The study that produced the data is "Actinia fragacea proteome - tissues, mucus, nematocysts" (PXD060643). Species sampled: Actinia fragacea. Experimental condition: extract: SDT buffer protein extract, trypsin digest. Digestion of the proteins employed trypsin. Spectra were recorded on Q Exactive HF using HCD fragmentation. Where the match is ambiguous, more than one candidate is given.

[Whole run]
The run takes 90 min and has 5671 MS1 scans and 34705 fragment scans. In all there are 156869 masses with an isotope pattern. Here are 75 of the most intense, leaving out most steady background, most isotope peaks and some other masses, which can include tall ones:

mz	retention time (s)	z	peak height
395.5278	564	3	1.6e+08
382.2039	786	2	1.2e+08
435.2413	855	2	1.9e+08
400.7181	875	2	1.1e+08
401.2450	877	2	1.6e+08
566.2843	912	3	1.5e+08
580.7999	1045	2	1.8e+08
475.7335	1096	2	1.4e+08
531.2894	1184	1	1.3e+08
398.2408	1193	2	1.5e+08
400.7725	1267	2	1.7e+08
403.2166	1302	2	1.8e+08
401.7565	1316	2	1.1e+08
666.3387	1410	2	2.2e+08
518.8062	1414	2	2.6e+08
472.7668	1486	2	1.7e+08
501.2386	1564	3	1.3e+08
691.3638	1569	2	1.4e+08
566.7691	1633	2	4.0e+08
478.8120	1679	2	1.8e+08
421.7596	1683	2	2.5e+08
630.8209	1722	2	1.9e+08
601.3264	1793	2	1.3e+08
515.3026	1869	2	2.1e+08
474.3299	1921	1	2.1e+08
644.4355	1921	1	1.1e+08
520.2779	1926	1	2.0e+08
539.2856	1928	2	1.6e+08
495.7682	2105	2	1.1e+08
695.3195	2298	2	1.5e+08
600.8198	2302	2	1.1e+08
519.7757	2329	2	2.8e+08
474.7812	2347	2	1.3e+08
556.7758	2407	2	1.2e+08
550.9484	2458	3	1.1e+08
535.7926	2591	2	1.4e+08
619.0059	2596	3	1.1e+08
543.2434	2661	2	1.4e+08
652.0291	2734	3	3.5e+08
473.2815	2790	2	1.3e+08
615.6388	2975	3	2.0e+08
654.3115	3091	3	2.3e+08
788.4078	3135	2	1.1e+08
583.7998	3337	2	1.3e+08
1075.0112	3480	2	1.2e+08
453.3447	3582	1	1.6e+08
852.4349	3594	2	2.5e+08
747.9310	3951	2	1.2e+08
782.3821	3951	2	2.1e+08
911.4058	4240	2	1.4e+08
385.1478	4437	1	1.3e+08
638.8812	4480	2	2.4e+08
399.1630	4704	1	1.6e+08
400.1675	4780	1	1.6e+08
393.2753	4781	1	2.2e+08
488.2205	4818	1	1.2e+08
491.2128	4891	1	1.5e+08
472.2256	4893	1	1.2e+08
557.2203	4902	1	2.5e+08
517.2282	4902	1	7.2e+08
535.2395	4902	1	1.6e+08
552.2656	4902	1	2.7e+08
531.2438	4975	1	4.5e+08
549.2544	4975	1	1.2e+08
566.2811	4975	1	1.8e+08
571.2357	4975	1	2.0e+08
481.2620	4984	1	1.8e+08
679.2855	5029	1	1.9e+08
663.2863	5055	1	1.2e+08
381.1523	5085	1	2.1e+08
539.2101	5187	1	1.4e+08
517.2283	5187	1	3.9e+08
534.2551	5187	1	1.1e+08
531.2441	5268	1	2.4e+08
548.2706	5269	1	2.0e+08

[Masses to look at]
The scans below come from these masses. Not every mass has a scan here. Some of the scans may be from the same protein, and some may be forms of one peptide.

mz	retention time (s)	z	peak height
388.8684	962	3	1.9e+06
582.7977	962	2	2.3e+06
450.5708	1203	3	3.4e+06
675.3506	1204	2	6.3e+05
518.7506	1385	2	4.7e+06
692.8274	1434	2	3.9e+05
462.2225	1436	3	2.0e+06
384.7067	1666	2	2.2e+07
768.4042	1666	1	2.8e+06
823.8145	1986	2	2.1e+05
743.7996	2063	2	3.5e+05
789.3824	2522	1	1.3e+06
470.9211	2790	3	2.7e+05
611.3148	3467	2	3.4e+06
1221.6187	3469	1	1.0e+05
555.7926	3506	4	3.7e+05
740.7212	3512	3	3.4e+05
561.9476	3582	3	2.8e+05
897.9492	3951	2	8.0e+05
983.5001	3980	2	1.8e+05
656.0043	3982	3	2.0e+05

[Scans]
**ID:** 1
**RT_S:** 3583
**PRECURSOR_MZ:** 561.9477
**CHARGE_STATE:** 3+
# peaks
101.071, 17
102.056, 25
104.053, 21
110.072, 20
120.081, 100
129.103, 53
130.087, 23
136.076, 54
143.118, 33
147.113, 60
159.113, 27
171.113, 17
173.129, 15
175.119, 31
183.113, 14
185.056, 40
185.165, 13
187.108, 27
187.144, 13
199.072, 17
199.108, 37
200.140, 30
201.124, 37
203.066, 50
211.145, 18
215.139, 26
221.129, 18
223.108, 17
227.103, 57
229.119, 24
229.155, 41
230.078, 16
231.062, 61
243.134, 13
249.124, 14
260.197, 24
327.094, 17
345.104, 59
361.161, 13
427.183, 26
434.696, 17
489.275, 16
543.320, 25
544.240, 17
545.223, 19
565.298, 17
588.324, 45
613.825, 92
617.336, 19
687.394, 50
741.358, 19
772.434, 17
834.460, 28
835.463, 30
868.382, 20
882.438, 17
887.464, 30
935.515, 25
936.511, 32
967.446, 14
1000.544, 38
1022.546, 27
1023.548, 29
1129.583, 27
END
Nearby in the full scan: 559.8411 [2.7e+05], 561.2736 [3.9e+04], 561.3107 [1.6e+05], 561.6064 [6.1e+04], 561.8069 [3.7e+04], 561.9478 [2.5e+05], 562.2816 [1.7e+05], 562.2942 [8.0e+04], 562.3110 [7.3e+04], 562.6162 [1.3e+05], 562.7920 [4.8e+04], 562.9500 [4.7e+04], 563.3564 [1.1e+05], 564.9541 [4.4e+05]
Proposed peptides:
1) DDNLPELDEHFVLK [99%]
Source protein: Adhesion G-protein coupled receptor V1-like (LOC116300089, A0A6P8I9K9, Actinia tenebrosa)
Peak labels:
102.056 → immonium E
110.072 → immonium H
120.081 → immonium F
129.103 → y1-18
130.087 → y1-17
147.113 → y1
203.066 → a2
231.062 → b2
260.197 → y2
327.094 → b3-18
345.104 → b3
565.298 → y9^2+
613.825 → y10^2+
772.434 → y6
887.464 → y7
1000.544 → y8
1129.583 → y9

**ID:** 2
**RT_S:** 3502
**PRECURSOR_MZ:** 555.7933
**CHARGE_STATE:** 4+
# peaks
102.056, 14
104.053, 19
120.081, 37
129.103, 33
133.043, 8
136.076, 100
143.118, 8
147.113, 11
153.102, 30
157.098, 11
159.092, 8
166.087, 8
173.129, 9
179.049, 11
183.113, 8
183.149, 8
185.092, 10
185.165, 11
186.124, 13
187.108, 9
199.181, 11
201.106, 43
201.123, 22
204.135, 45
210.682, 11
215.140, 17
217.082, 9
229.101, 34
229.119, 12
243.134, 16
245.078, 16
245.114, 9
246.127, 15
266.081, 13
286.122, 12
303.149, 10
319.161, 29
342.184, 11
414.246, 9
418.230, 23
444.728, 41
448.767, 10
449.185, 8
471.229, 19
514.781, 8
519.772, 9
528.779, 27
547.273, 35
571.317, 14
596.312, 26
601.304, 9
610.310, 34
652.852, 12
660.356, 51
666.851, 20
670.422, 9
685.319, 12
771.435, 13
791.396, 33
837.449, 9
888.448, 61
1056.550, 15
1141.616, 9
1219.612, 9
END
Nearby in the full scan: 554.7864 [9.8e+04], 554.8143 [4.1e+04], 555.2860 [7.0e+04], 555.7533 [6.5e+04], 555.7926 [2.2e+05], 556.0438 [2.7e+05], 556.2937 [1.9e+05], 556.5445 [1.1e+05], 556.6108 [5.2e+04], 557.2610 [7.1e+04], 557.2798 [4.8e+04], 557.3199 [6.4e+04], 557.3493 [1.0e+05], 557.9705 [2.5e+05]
Proposed peptides:
1) KKQEGLSPMGYLPMLEVDGK [99%]
Source protein: Uncharacterized protein LOC116290139 (LOC116290139, A0A6P8H980, Actinia tenebrosa)
Peak labels:
102.056 → immonium E
104.053 → immonium M
129.103 → b2^2+
136.076 → immonium Y
147.113 → y1
157.098 → internal-SP-28
173.129 → internal-LS-28
183.113 → internal-LS-18
185.092 → internal-SP
186.124 → y2-18
187.108 → y2-17
201.106 → y4-17^2+
201.123 → internal-LS
204.135 → y2
215.140 → internal-LE-28
229.101 → internal-PM
229.119 → internal-EV
243.134 → internal-LE
286.122 → internal-PMG
319.161 → y3
342.184 → internal-LPM
418.230 → y4
444.728 → y8^2+
449.185 → internal-PMGY
471.229 → internal-PMLE
519.772 → b10-18^2+
528.779 → b10^2+
547.273 → y5
571.317 → b5
601.304 → b11-18^2+
610.310 → b11^2+
660.356 → y6
666.851 → b12^2+
685.319 → internal-PMLEVD
771.435 → b7
791.396 → y7
837.449 → b15^2+
888.448 → y8
1056.550 → b10
1219.612 → b11

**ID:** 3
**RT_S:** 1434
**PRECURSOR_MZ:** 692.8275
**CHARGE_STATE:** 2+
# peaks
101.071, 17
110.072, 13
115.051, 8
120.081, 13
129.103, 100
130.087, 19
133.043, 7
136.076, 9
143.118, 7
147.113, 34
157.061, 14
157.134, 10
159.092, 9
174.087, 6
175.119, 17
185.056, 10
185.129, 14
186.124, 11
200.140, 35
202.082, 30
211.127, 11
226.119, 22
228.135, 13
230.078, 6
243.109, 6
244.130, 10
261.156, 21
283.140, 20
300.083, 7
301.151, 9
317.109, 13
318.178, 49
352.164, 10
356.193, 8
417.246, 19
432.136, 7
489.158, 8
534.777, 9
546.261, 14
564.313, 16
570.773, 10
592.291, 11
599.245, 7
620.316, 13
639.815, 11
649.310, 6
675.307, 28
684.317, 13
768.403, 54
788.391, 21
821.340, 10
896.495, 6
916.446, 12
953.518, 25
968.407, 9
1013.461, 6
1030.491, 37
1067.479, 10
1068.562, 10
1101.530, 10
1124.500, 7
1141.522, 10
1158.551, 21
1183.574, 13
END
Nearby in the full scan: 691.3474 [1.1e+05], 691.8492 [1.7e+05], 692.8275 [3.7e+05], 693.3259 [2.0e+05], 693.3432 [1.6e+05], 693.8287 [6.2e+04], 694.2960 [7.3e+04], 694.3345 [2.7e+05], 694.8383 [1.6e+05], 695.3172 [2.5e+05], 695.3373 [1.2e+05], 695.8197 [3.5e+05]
Proposed peptides:
1) SNN(+0.98)DGKGFFVGNK [99%]
Source protein: Uncharacterized protein LOC116290139 (LOC116290139, A0A6P8H980, Actinia tenebrosa)
Peak labels:
120.081 → immonium F
129.103 → y1-18
130.087 → y1-17
147.113 → y1
174.087 → a2
185.056 → b2-17
186.124 → internal-GK
202.082 → b2
230.078 → internal-NN(+0.98)
244.130 → y2-17
261.156 → y2
300.083 → b3-17
301.151 → y3-17
317.109 → b3
318.178 → y3
352.164 → internal-GFF
356.193 → y6^2+
417.246 → y4
432.136 → b4
489.158 → b5
534.777 → y10^2+
564.313 → y5
592.291 → y11^2+
599.245 → b6-18
649.310 → y12^2+
684.317 → p-17^2+
768.403 → y7
821.340 → b8
896.495 → y8
953.518 → y9
968.407 → b9
1067.479 → b10
1124.500 → b11
1183.574 → y11

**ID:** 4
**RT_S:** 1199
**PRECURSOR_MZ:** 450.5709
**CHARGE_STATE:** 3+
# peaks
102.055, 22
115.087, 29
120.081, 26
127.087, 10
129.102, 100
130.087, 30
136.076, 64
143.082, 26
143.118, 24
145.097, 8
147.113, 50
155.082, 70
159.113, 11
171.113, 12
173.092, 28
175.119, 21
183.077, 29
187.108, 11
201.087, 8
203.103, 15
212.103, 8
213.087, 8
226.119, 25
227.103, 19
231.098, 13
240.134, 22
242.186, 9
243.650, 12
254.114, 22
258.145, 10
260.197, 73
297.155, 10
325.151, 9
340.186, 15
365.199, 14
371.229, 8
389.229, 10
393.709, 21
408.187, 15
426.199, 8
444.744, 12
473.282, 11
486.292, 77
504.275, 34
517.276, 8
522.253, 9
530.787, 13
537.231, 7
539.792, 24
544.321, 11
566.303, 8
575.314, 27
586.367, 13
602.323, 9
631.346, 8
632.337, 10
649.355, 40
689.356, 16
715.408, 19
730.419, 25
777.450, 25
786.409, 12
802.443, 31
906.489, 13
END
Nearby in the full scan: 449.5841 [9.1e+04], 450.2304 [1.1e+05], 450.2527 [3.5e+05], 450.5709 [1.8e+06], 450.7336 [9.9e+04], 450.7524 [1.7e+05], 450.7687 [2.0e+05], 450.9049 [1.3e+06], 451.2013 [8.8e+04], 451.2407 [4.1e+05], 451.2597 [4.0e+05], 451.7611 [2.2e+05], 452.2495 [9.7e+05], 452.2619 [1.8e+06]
Proposed peptides:
1) EAAATEKYPELK [99%]
Source protein: Uncharacterized protein LOC116290139 (LOC116290139, A0A6P8H980, Actinia tenebrosa)
Peak labels:
102.055 → a1
115.087 → internal-AA-28
129.102 → y1-18
130.087 → y1-17
136.076 → immonium Y
143.082 → internal-AA
147.113 → y1
173.092 → a2
183.077 → b2-18
201.087 → b2
203.103 → internal-TE-28
213.087 → internal-TE-18
227.103 → internal-PE
231.098 → internal-TE
240.134 → internal-EK-18
242.186 → y2-18
243.650 → y4^2+
254.114 → b3-18
258.145 → internal-EK
260.197 → y2
325.151 → b4-18
340.186 → internal-PEL
371.229 → y3-18
389.229 → y6^2+
426.199 → b5-18
444.744 → y7-18^2+
486.292 → y4
504.275 → y8^2+
522.253 → internal-TEKY
530.787 → y9-18^2+
539.792 → y9^2+
566.303 → y10-18^2+
575.314 → y10^2+
602.323 → y11-17^2+
631.346 → y5-18
649.355 → y5
777.450 → y6
906.489 → y7

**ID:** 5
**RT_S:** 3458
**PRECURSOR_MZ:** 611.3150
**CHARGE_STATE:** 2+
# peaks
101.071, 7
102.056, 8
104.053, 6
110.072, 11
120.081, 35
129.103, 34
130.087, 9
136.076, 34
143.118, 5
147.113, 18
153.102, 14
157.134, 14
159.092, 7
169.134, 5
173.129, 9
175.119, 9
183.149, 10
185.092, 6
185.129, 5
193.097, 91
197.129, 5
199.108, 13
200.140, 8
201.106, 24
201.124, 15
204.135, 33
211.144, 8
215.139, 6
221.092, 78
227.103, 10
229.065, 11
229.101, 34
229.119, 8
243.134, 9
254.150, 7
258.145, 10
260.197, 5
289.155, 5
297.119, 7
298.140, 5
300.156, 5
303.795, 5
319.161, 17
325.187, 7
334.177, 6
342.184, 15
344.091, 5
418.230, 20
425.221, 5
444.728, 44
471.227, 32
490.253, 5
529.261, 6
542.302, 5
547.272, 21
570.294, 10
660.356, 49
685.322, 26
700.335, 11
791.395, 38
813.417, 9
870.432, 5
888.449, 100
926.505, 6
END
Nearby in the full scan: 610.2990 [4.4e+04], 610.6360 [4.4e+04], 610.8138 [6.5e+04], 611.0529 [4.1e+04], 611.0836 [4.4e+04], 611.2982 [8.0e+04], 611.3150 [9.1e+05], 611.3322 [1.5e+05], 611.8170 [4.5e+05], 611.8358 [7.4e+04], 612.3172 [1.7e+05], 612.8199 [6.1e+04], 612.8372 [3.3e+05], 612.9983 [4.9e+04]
Compared with scan 2, the neutral mass is about 998.53 Da lighter. The peaks in common include scan 2's y2, y3, y4, y5, y6, y7, y8 and y8^2+.
Proposed peptides:
1) GYLPMLEVDGK [99%]
Source protein: Uncharacterized protein LOC116290139 (LOC116290139, A0A6P8H980, Actinia tenebrosa)
Peak labels:
102.056 → immonium E
104.053 → immonium M
129.103 → y1-18
130.087 → y1-17
136.076 → immonium Y
147.113 → y1
183.149 → internal-LP-28
193.097 → a2
201.106 → internal-PM-28
201.124 → internal-EV-28
204.135 → y2
211.144 → internal-LP
215.139 → internal-LE-28
221.092 → b2
229.101 → internal-PM
229.119 → internal-EV
243.134 → internal-LE
319.161 → y3
334.177 → b3
342.184 → internal-LPM
418.230 → y4
444.728 → y8^2+
471.227 → internal-PMLE
529.261 → y5-18
547.272 → y5
570.294 → internal-PMLEV
660.356 → y6
685.322 → internal-PMLEVD
791.395 → y7
870.432 → y8-18
888.449 → y8

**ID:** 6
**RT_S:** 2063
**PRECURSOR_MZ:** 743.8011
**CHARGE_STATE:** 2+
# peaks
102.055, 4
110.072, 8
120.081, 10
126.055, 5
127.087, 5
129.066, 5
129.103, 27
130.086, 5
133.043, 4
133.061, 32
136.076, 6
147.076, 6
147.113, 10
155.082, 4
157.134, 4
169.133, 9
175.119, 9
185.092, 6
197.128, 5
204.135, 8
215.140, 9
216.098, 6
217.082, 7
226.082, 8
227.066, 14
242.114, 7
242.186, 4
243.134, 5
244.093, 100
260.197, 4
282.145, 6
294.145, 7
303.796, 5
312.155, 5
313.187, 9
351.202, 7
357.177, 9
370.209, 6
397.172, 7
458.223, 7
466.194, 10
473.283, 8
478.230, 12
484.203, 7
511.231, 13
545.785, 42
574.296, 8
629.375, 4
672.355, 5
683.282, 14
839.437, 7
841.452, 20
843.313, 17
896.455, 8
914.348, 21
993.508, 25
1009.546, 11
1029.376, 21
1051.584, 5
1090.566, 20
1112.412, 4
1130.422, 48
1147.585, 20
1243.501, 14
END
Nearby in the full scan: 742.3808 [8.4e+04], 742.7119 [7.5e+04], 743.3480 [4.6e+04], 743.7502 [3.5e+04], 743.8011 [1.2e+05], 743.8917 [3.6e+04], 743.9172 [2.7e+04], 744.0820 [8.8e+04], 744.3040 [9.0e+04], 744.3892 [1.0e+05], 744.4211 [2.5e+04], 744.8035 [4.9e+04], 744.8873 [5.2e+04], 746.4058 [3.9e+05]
Proposed peptides:
1) DQITDAC(+57.02)GDC(+57.02)FGK [99%]
Source protein: Uncharacterized protein LOC116290139 (LOC116290139, A0A6P8H980, Actinia tenebrosa)
Peak labels:
120.081 → immonium F
129.103 → y1-18
130.086 → y1-17
133.043 → immonium C(cam)
147.113 → y1
197.128 → internal-IT-18
204.135 → y2
215.140 → internal-IT
216.098 → a2
217.082 → internal-TD
226.082 → b2-18
227.066 → b2-17
244.093 → b2
351.202 → y3
357.177 → b3
458.223 → b4
511.231 → y4
683.282 → y6
843.313 → y7
914.348 → y8
1029.376 → y9
1112.412 → y10-18
1130.422 → y10
1243.501 → y11

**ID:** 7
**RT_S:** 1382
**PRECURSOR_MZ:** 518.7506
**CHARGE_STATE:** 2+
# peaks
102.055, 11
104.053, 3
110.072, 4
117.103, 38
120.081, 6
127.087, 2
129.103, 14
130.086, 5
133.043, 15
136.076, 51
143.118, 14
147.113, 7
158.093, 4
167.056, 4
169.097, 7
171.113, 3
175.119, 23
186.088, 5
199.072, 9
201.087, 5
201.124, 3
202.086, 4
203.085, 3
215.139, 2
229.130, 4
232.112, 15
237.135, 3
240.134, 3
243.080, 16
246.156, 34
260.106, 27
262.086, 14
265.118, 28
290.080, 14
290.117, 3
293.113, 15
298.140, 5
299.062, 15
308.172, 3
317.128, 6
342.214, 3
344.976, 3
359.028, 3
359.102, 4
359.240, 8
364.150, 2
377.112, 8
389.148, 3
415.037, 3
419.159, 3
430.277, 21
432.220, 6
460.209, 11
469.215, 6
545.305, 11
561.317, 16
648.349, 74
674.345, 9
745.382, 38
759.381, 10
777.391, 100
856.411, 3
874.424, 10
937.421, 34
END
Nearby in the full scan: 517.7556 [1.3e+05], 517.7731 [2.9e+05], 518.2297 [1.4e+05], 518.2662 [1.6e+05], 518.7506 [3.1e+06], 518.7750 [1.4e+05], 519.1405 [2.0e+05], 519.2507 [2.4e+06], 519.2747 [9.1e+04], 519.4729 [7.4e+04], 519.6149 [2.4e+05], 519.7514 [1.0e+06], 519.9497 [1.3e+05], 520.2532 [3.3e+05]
Proposed peptides:
1) VC(+57.02)ESMAIAR [99%]
Source protein: Uncharacterized protein LOC116290139 (LOC116290139, A0A6P8H980, Actinia tenebrosa)
Peak labels:
102.055 → immonium E
104.053 → immonium M
133.043 → immonium C(cam)
158.093 → y1-17
175.119 → y1
203.085 → internal-MA
229.130 → y2-17
232.112 → a2
246.156 → y2
260.106 → b2
262.086 → internal-C(+57.02)E-28
290.080 → internal-C(+57.02)E
290.117 → internal-SMA
342.214 → y3-17
359.102 → internal-C(+57.02)ES-18
359.240 → y3
377.112 → internal-C(+57.02)ES
389.148 → b3
419.159 → internal-ESMA
430.277 → y4
460.209 → y8-18^2+
469.215 → y8^2+
561.317 → y5
648.349 → y6
759.381 → y7-18
777.391 → y7
937.421 → y8

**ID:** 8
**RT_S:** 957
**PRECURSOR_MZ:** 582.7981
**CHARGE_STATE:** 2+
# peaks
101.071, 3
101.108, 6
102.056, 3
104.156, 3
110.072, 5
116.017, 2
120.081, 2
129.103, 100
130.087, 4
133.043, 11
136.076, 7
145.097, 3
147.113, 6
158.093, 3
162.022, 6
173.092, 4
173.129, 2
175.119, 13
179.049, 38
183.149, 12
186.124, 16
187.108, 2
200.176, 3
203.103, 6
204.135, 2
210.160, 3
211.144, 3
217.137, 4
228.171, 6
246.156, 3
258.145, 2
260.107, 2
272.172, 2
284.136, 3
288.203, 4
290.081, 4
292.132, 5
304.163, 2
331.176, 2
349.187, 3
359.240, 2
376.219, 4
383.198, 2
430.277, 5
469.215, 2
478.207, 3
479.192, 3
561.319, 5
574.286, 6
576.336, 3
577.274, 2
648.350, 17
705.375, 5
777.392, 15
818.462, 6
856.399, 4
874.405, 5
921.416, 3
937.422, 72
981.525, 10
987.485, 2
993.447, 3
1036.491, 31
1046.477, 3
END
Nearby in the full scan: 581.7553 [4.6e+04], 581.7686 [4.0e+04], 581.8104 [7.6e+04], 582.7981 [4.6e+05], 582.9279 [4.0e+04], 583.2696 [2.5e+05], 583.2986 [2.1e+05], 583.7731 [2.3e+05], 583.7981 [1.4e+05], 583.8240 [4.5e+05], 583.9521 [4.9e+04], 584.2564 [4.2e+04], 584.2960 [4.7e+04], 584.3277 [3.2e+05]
Against scan 7, this peptide measures about 128.10 Da heavier. Recurring here: scan 7's y2, y3, y4, y5, y6, y7, y8 and y8^2+.
Proposed peptides:
1) KVC(+57.02)ESMAIAR [99%]
Source protein: Uncharacterized protein LOC116290139 (LOC116290139, A0A6P8H980, Actinia tenebrosa)
Peak labels:
101.108 → a1
102.056 → immonium E
133.043 → immonium C(cam)
158.093 → y1-17
175.119 → y1
200.176 → a2
210.160 → b2-18
211.144 → b2-17
228.171 → b2
246.156 → y2
359.240 → y3
430.277 → y4
469.215 → y8^2+
561.319 → y5
574.286 → p-17^2+
648.350 → y6
777.392 → y7
937.422 → y8
1036.491 → y9

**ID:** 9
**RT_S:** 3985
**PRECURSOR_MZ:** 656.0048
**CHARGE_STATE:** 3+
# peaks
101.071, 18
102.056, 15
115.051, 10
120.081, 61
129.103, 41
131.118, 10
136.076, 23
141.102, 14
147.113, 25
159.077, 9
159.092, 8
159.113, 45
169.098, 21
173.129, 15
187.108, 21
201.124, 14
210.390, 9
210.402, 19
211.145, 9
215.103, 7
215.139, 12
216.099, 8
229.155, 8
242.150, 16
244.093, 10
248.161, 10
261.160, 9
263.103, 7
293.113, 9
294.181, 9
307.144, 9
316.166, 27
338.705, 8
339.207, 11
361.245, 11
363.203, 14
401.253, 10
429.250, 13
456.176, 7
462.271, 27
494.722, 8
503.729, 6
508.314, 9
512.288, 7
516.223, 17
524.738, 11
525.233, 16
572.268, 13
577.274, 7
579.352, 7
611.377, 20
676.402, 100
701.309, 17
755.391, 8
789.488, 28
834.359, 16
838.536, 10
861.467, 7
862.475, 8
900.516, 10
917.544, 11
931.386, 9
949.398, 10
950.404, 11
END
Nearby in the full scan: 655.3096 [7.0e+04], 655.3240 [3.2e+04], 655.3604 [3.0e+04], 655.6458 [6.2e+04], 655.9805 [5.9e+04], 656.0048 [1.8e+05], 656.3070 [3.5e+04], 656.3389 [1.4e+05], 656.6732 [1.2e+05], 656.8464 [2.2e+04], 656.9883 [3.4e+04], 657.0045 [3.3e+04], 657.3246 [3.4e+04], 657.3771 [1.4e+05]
Proposed peptides:
1) (+43.01)-AAKEEFDNTQLPAFLTK [85%]
2) something else [15%]
Source protein: Uncharacterized protein LOC116290139 (LOC116290139, A0A6P8H980, Actinia tenebrosa)
Peak labels:
101.071 → immonium Q
102.056 → immonium E
115.051 → b1
120.081 → immonium F
129.103 → y1-18
147.113 → y1
248.161 → y2
316.166 → internal-PAF
338.705 → y6^2+
361.245 → y3
429.250 → internal-LPAF
508.314 → y4
516.223 → b9-18^2+
525.233 → b9^2+
572.268 → b5
579.352 → y5
676.402 → y6
789.488 → y7
834.359 → b7
900.516 → y8-17
917.544 → y8
931.386 → b8-17

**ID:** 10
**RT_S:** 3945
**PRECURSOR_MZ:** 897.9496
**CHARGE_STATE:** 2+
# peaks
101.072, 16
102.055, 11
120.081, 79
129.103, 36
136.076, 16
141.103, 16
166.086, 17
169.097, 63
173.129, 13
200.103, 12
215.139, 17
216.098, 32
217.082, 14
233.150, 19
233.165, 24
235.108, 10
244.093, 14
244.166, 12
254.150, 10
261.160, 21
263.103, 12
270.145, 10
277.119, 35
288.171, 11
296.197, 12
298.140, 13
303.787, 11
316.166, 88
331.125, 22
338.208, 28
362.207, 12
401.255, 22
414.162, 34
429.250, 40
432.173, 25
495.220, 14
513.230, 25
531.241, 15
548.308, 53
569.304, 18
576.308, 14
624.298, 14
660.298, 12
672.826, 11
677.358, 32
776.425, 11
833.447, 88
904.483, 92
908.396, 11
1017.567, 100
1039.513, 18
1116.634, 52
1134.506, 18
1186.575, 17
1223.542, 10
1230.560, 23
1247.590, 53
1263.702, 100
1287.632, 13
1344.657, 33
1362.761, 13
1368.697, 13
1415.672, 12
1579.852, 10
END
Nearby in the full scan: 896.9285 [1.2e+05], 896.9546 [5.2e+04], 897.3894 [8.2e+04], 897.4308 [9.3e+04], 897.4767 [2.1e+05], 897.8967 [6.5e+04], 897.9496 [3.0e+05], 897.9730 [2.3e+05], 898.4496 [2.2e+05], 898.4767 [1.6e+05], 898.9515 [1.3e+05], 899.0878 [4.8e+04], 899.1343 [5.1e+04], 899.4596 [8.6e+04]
Proposed peptides:
1) AAKEEFDNTQLPAFLT [90%]
Source protein: Uncharacterized protein LOC116290139 (LOC116290139, A0A6P8H980, Actinia tenebrosa)
Peak labels:
101.072 → immonium Q
102.055 → y1-18
120.081 → immonium F
215.139 → y2-18
233.150 → y2
254.150 → b3-17
316.166 → internal-PAF
331.125 → internal-DNT
362.207 → y3-18
429.250 → internal-LPAF
495.220 → b9-17^2+
548.308 → y5
624.298 → b11^2+
672.826 → b12^2+
1134.506 → b10
1230.560 → b11-17
1247.590 → b11
1415.672 → b13

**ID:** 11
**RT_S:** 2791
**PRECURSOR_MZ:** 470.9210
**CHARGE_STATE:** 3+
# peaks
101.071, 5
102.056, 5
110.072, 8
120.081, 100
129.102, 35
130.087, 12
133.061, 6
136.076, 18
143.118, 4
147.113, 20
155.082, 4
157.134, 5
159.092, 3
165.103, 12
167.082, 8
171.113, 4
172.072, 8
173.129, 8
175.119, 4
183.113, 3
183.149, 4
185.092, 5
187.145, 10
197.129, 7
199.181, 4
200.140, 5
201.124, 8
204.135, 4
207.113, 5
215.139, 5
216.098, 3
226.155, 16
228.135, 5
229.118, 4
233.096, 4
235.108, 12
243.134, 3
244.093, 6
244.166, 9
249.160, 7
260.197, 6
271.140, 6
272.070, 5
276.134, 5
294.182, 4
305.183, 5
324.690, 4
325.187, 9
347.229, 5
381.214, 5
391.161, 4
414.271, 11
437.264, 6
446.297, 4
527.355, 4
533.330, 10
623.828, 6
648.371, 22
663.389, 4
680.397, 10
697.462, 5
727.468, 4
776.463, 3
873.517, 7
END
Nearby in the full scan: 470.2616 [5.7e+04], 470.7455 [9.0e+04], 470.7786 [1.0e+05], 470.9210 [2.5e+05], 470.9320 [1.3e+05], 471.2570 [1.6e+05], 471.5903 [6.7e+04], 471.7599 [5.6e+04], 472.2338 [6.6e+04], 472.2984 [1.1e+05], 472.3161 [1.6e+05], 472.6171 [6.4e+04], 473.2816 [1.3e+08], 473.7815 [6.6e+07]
Proposed peptides:
1) FQDFPKPGISFK [99%]
Source protein: Adenine phosphoribosyltransferase (LOC116288533, A0A6P8H6U0, Actinia tenebrosa)
Peak labels:
101.071 → immonium Q
120.081 → immonium F
129.102 → y1-18
130.087 → y1-17
147.113 → y1
276.134 → b2
294.182 → y2
324.690 → y6^2+
381.214 → y3
391.161 → b3
437.264 → y8^2+
648.371 → y6
776.463 → y7
873.517 → y8

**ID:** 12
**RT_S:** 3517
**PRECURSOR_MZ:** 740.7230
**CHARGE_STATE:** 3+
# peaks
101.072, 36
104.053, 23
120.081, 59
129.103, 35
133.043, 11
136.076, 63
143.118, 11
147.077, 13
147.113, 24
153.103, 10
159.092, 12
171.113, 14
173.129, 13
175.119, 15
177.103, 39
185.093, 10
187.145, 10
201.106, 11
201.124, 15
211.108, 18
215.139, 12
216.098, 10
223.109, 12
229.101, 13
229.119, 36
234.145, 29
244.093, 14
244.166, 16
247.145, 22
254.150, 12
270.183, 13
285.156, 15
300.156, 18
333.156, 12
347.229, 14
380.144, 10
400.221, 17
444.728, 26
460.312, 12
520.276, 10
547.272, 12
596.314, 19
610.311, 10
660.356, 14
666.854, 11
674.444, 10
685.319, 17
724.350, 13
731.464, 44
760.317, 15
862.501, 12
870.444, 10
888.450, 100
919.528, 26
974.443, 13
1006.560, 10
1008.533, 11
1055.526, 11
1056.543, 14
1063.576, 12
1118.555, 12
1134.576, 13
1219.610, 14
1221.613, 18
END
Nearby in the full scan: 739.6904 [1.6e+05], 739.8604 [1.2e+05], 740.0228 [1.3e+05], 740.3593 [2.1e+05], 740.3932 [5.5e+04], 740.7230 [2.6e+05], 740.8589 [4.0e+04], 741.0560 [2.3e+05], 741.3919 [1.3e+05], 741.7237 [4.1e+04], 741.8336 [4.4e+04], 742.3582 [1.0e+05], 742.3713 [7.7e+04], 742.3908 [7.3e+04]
The same neutral mass as scan 2, in a different charge state and at about the same time. Shared peaks include that scan's b11, b11^2+, b12^2+, y1, y5, y6, y8 and y8^2+.
Proposed peptides:
1) KKQEGLSPMGYLPMLEVDGK [90%]
Source protein: Uncharacterized protein LOC116290139 (LOC116290139, A0A6P8H980, Actinia tenebrosa)
Peak labels:
101.072 → immonium Q
104.053 → immonium M
129.103 → b2^2+
136.076 → immonium Y
147.113 → y1
201.106 → y4-17^2+
300.156 → internal-EGL
400.221 → y4-18
444.728 → y8^2+
547.272 → y5
610.311 → b11^2+
660.356 → y6
666.854 → b12^2+
685.319 → internal-PMLEVD
870.444 → y8-18
888.450 → y8
1056.543 → b10
1219.610 → b11
1221.613 → y11

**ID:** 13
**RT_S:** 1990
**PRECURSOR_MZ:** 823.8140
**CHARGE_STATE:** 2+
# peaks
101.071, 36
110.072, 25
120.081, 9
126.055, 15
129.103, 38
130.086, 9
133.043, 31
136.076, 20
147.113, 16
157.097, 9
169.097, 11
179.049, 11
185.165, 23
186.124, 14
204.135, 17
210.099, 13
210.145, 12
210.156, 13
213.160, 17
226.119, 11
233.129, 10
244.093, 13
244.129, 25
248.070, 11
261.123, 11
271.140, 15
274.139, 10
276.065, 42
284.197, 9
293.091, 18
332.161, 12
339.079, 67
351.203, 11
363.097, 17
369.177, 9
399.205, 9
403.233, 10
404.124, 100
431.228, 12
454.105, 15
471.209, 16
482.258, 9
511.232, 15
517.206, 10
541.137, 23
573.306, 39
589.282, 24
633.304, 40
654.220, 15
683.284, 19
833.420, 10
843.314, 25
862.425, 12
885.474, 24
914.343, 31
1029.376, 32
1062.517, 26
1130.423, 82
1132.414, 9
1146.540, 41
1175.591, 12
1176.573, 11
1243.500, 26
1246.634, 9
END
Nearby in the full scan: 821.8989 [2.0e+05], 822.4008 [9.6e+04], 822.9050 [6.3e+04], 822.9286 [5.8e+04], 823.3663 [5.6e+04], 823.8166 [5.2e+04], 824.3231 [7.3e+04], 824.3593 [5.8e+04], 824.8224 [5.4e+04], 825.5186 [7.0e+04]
Compared with scan 6, the neutral mass is about 160.03 Da heavier. Recurring here: scan 6's y3, y4, y6, y7, y8, y9, y10 and y11. Shifted by that mass: scan 6's b2 to 404.124 (b3 here), b3 to 517.206 (b4 here).
Proposed peptides:
1) C(+57.02)DQITDAC(+57.02)GDC(+57.02)FGK [99%]
Source protein: Uncharacterized protein LOC116290139 (LOC116290139, A0A6P8H980, Actinia tenebrosa)
Peak labels:
101.071 → immonium Q
120.081 → immonium F
129.103 → y1-18
130.086 → y1-17
133.043 → a1
147.113 → y1
186.124 → y2-18
204.135 → y2
248.070 → a2
276.065 → b2
351.203 → y3
404.124 → b3
511.232 → y4
517.206 → b4
683.284 → y6
843.314 → y7
914.343 → y8
1029.376 → y9
1130.423 → y10
1243.500 → y11

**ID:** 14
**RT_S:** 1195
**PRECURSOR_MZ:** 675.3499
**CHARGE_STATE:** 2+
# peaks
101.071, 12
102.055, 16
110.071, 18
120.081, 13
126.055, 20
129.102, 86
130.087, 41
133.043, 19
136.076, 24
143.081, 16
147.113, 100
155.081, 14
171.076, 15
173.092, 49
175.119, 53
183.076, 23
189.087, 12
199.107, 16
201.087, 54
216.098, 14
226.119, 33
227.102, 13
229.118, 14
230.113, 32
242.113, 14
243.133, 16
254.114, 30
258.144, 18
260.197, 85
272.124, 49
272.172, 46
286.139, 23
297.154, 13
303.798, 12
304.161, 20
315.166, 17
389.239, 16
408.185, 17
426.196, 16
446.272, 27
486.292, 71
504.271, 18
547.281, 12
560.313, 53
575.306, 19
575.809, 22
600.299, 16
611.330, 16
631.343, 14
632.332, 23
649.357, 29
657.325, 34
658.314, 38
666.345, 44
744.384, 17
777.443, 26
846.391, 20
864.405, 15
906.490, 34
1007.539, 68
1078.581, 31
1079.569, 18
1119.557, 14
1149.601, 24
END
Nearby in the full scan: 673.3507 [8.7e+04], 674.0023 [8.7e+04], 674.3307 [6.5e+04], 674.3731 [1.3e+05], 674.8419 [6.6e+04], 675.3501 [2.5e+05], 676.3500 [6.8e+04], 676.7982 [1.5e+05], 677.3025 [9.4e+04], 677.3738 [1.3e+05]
Same neutral mass as scan 4, in a different charge state and at about the same time. Recurring here: that scan's y1, y2, y4, y5, y6, y7, y8^2+ and y10^2+.
Proposed peptides:
1) EAAATEKYPELK [99%]
Source protein: Uncharacterized protein LOC116290139 (LOC116290139, A0A6P8H980, Actinia tenebrosa)
Peak labels:
102.055 → a1
129.102 → y1-18
130.087 → y1-17
136.076 → immonium Y
143.081 → internal-AA
147.113 → y1
173.092 → a2
183.076 → b2-18
199.107 → internal-PE-28
201.087 → b2
227.102 → internal-PE
243.133 → internal-EL
254.114 → b3-18
258.144 → internal-EK
260.197 → y2
272.124 → b3
315.166 → internal-AAAT
389.239 → y3
426.196 → b5-18
486.292 → y4
504.271 → y8^2+
575.306 → y10^2+
575.809 → y10^2+ M+1
631.343 → y5-18
632.332 → y5-17
649.357 → y5
666.345 → p-18^2+
777.443 → y6
846.391 → b8-18
864.405 → b8
906.490 → y7
1007.539 → y8
1078.581 → y9
1149.601 → y10

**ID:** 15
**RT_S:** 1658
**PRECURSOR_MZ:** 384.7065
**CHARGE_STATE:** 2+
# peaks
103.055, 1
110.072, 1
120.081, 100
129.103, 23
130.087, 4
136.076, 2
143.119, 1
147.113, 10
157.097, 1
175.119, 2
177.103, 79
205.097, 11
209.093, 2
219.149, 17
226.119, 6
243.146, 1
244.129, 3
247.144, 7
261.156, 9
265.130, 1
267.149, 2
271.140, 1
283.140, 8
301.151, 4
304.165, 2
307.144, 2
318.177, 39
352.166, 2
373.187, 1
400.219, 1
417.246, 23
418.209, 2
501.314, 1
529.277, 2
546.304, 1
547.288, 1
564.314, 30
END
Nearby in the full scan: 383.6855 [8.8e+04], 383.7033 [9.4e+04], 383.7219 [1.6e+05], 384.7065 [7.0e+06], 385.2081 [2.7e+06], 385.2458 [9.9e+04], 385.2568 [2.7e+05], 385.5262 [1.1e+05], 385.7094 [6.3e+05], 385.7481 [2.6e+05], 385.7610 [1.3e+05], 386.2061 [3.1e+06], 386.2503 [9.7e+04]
Compared with scan 3, this peptide measures about 616.24 Da lighter. Recurring here: that scan's y1, y2, y3, y4 and y5. Shifted by that mass: scan 3's b8 to 205.097 (b2 here), b9 to 352.166 (b3 here).
Proposed peptides:
1) GFFVGNK [99%]
Source protein: Uncharacterized protein LOC116290139 (LOC116290139, A0A6P8H980, Actinia tenebrosa)
Peak labels:
120.081 → immonium F
129.103 → y1-18
130.087 → y1-17
147.113 → y1
157.097 → internal-VG
177.103 → a2
205.097 → b2
219.149 → internal-FV-28
243.146 → y2-18
244.129 → y2-17
247.144 → internal-FV
261.156 → y2
271.140 → internal-VGN
301.151 → y3-17
304.165 → internal-FVG
318.177 → y3
352.166 → b3
400.219 → y4-17
417.246 → y4
418.209 → internal-FVGN
547.288 → y5-17
564.314 → y5

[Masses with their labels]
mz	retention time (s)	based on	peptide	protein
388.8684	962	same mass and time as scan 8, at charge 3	KVC(+57.02)ESMAIAR	Uncharacterized protein LOC116290139 (A0A6P8H980)
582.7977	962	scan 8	KVC(+57.02)ESMAIAR	Uncharacterized protein LOC116290139 (A0A6P8H980)
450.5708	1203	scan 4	EAAATEKYPELK	Uncharacterized protein LOC116290139 (A0A6P8H980)
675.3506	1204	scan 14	EAAATEKYPELK	Uncharacterized protein LOC116290139 (A0A6P8H980)
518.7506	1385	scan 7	VC(+57.02)ESMAIAR	Uncharacterized protein LOC116290139 (A0A6P8H980)
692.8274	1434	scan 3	SNN(+0.98)DGKGFFVGNK	Uncharacterized protein LOC116290139 (A0A6P8H980)
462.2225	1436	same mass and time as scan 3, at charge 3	SNN(+0.98)DGKGFFVGNK	Uncharacterized protein LOC116290139 (A0A6P8H980)
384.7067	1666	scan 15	GFFVGNK	Uncharacterized protein LOC116290139 (A0A6P8H980)
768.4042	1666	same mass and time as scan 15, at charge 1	GFFVGNK	Uncharacterized protein LOC116290139 (A0A6P8H980)
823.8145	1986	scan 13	C(+57.02)DQITDAC(+57.02)GDC(+57.02)FGK	Uncharacterized protein LOC116290139 (A0A6P8H980)
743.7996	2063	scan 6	DQITDAC(+57.02)GDC(+57.02)FGK	Uncharacterized protein LOC116290139 (A0A6P8H980)
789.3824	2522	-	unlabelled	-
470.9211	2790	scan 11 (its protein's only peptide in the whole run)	FQDFPKPGISFK	Adenine phosphoribosyltransferase (A0A6P8H6U0) (rests on one peptide)
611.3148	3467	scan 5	GYLPMLEVDGK	Uncharacterized protein LOC116290139 (A0A6P8H980)
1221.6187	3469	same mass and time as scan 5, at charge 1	GYLPMLEVDGK	Uncharacterized protein LOC116290139 (A0A6P8H980)
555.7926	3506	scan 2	KKQEGLSPMGYLPMLEVDGK	Uncharacterized protein LOC116290139 (A0A6P8H980)
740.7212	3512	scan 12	KKQEGLSPMGYLPMLEVDGK	Uncharacterized protein LOC116290139 (A0A6P8H980)
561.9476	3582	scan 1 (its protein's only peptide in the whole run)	DDNLPELDEHFVLK	Adhesion G-protein coupled receptor V1-like (A0A6P8I9K9) (rests on one peptide)
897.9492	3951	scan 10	AAKEEFDNTQLPAFLT	Uncharacterized protein LOC116290139 (A0A6P8H980)
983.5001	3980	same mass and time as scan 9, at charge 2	(+43.01)-AAKEEFDNTQLPAFLTK	Uncharacterized protein LOC116290139 (A0A6P8H980)
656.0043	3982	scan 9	(+43.01)-AAKEEFDNTQLPAFLTK	Uncharacterized protein LOC116290139 (A0A6P8H980)

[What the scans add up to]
- Scans 2, 3, 4, 5, 6, 7, 8, 9, 10, 12, 13, 14 and 15: 11 peptides of Uncharacterized protein LOC116290139 (LOC116290139, A0A6P8H980, Actinia tenebrosa). These scans cover residues 51-71, 147-153, 268-287, 316-329, 344-360, 367-379 and 395-406 of its 430 residues.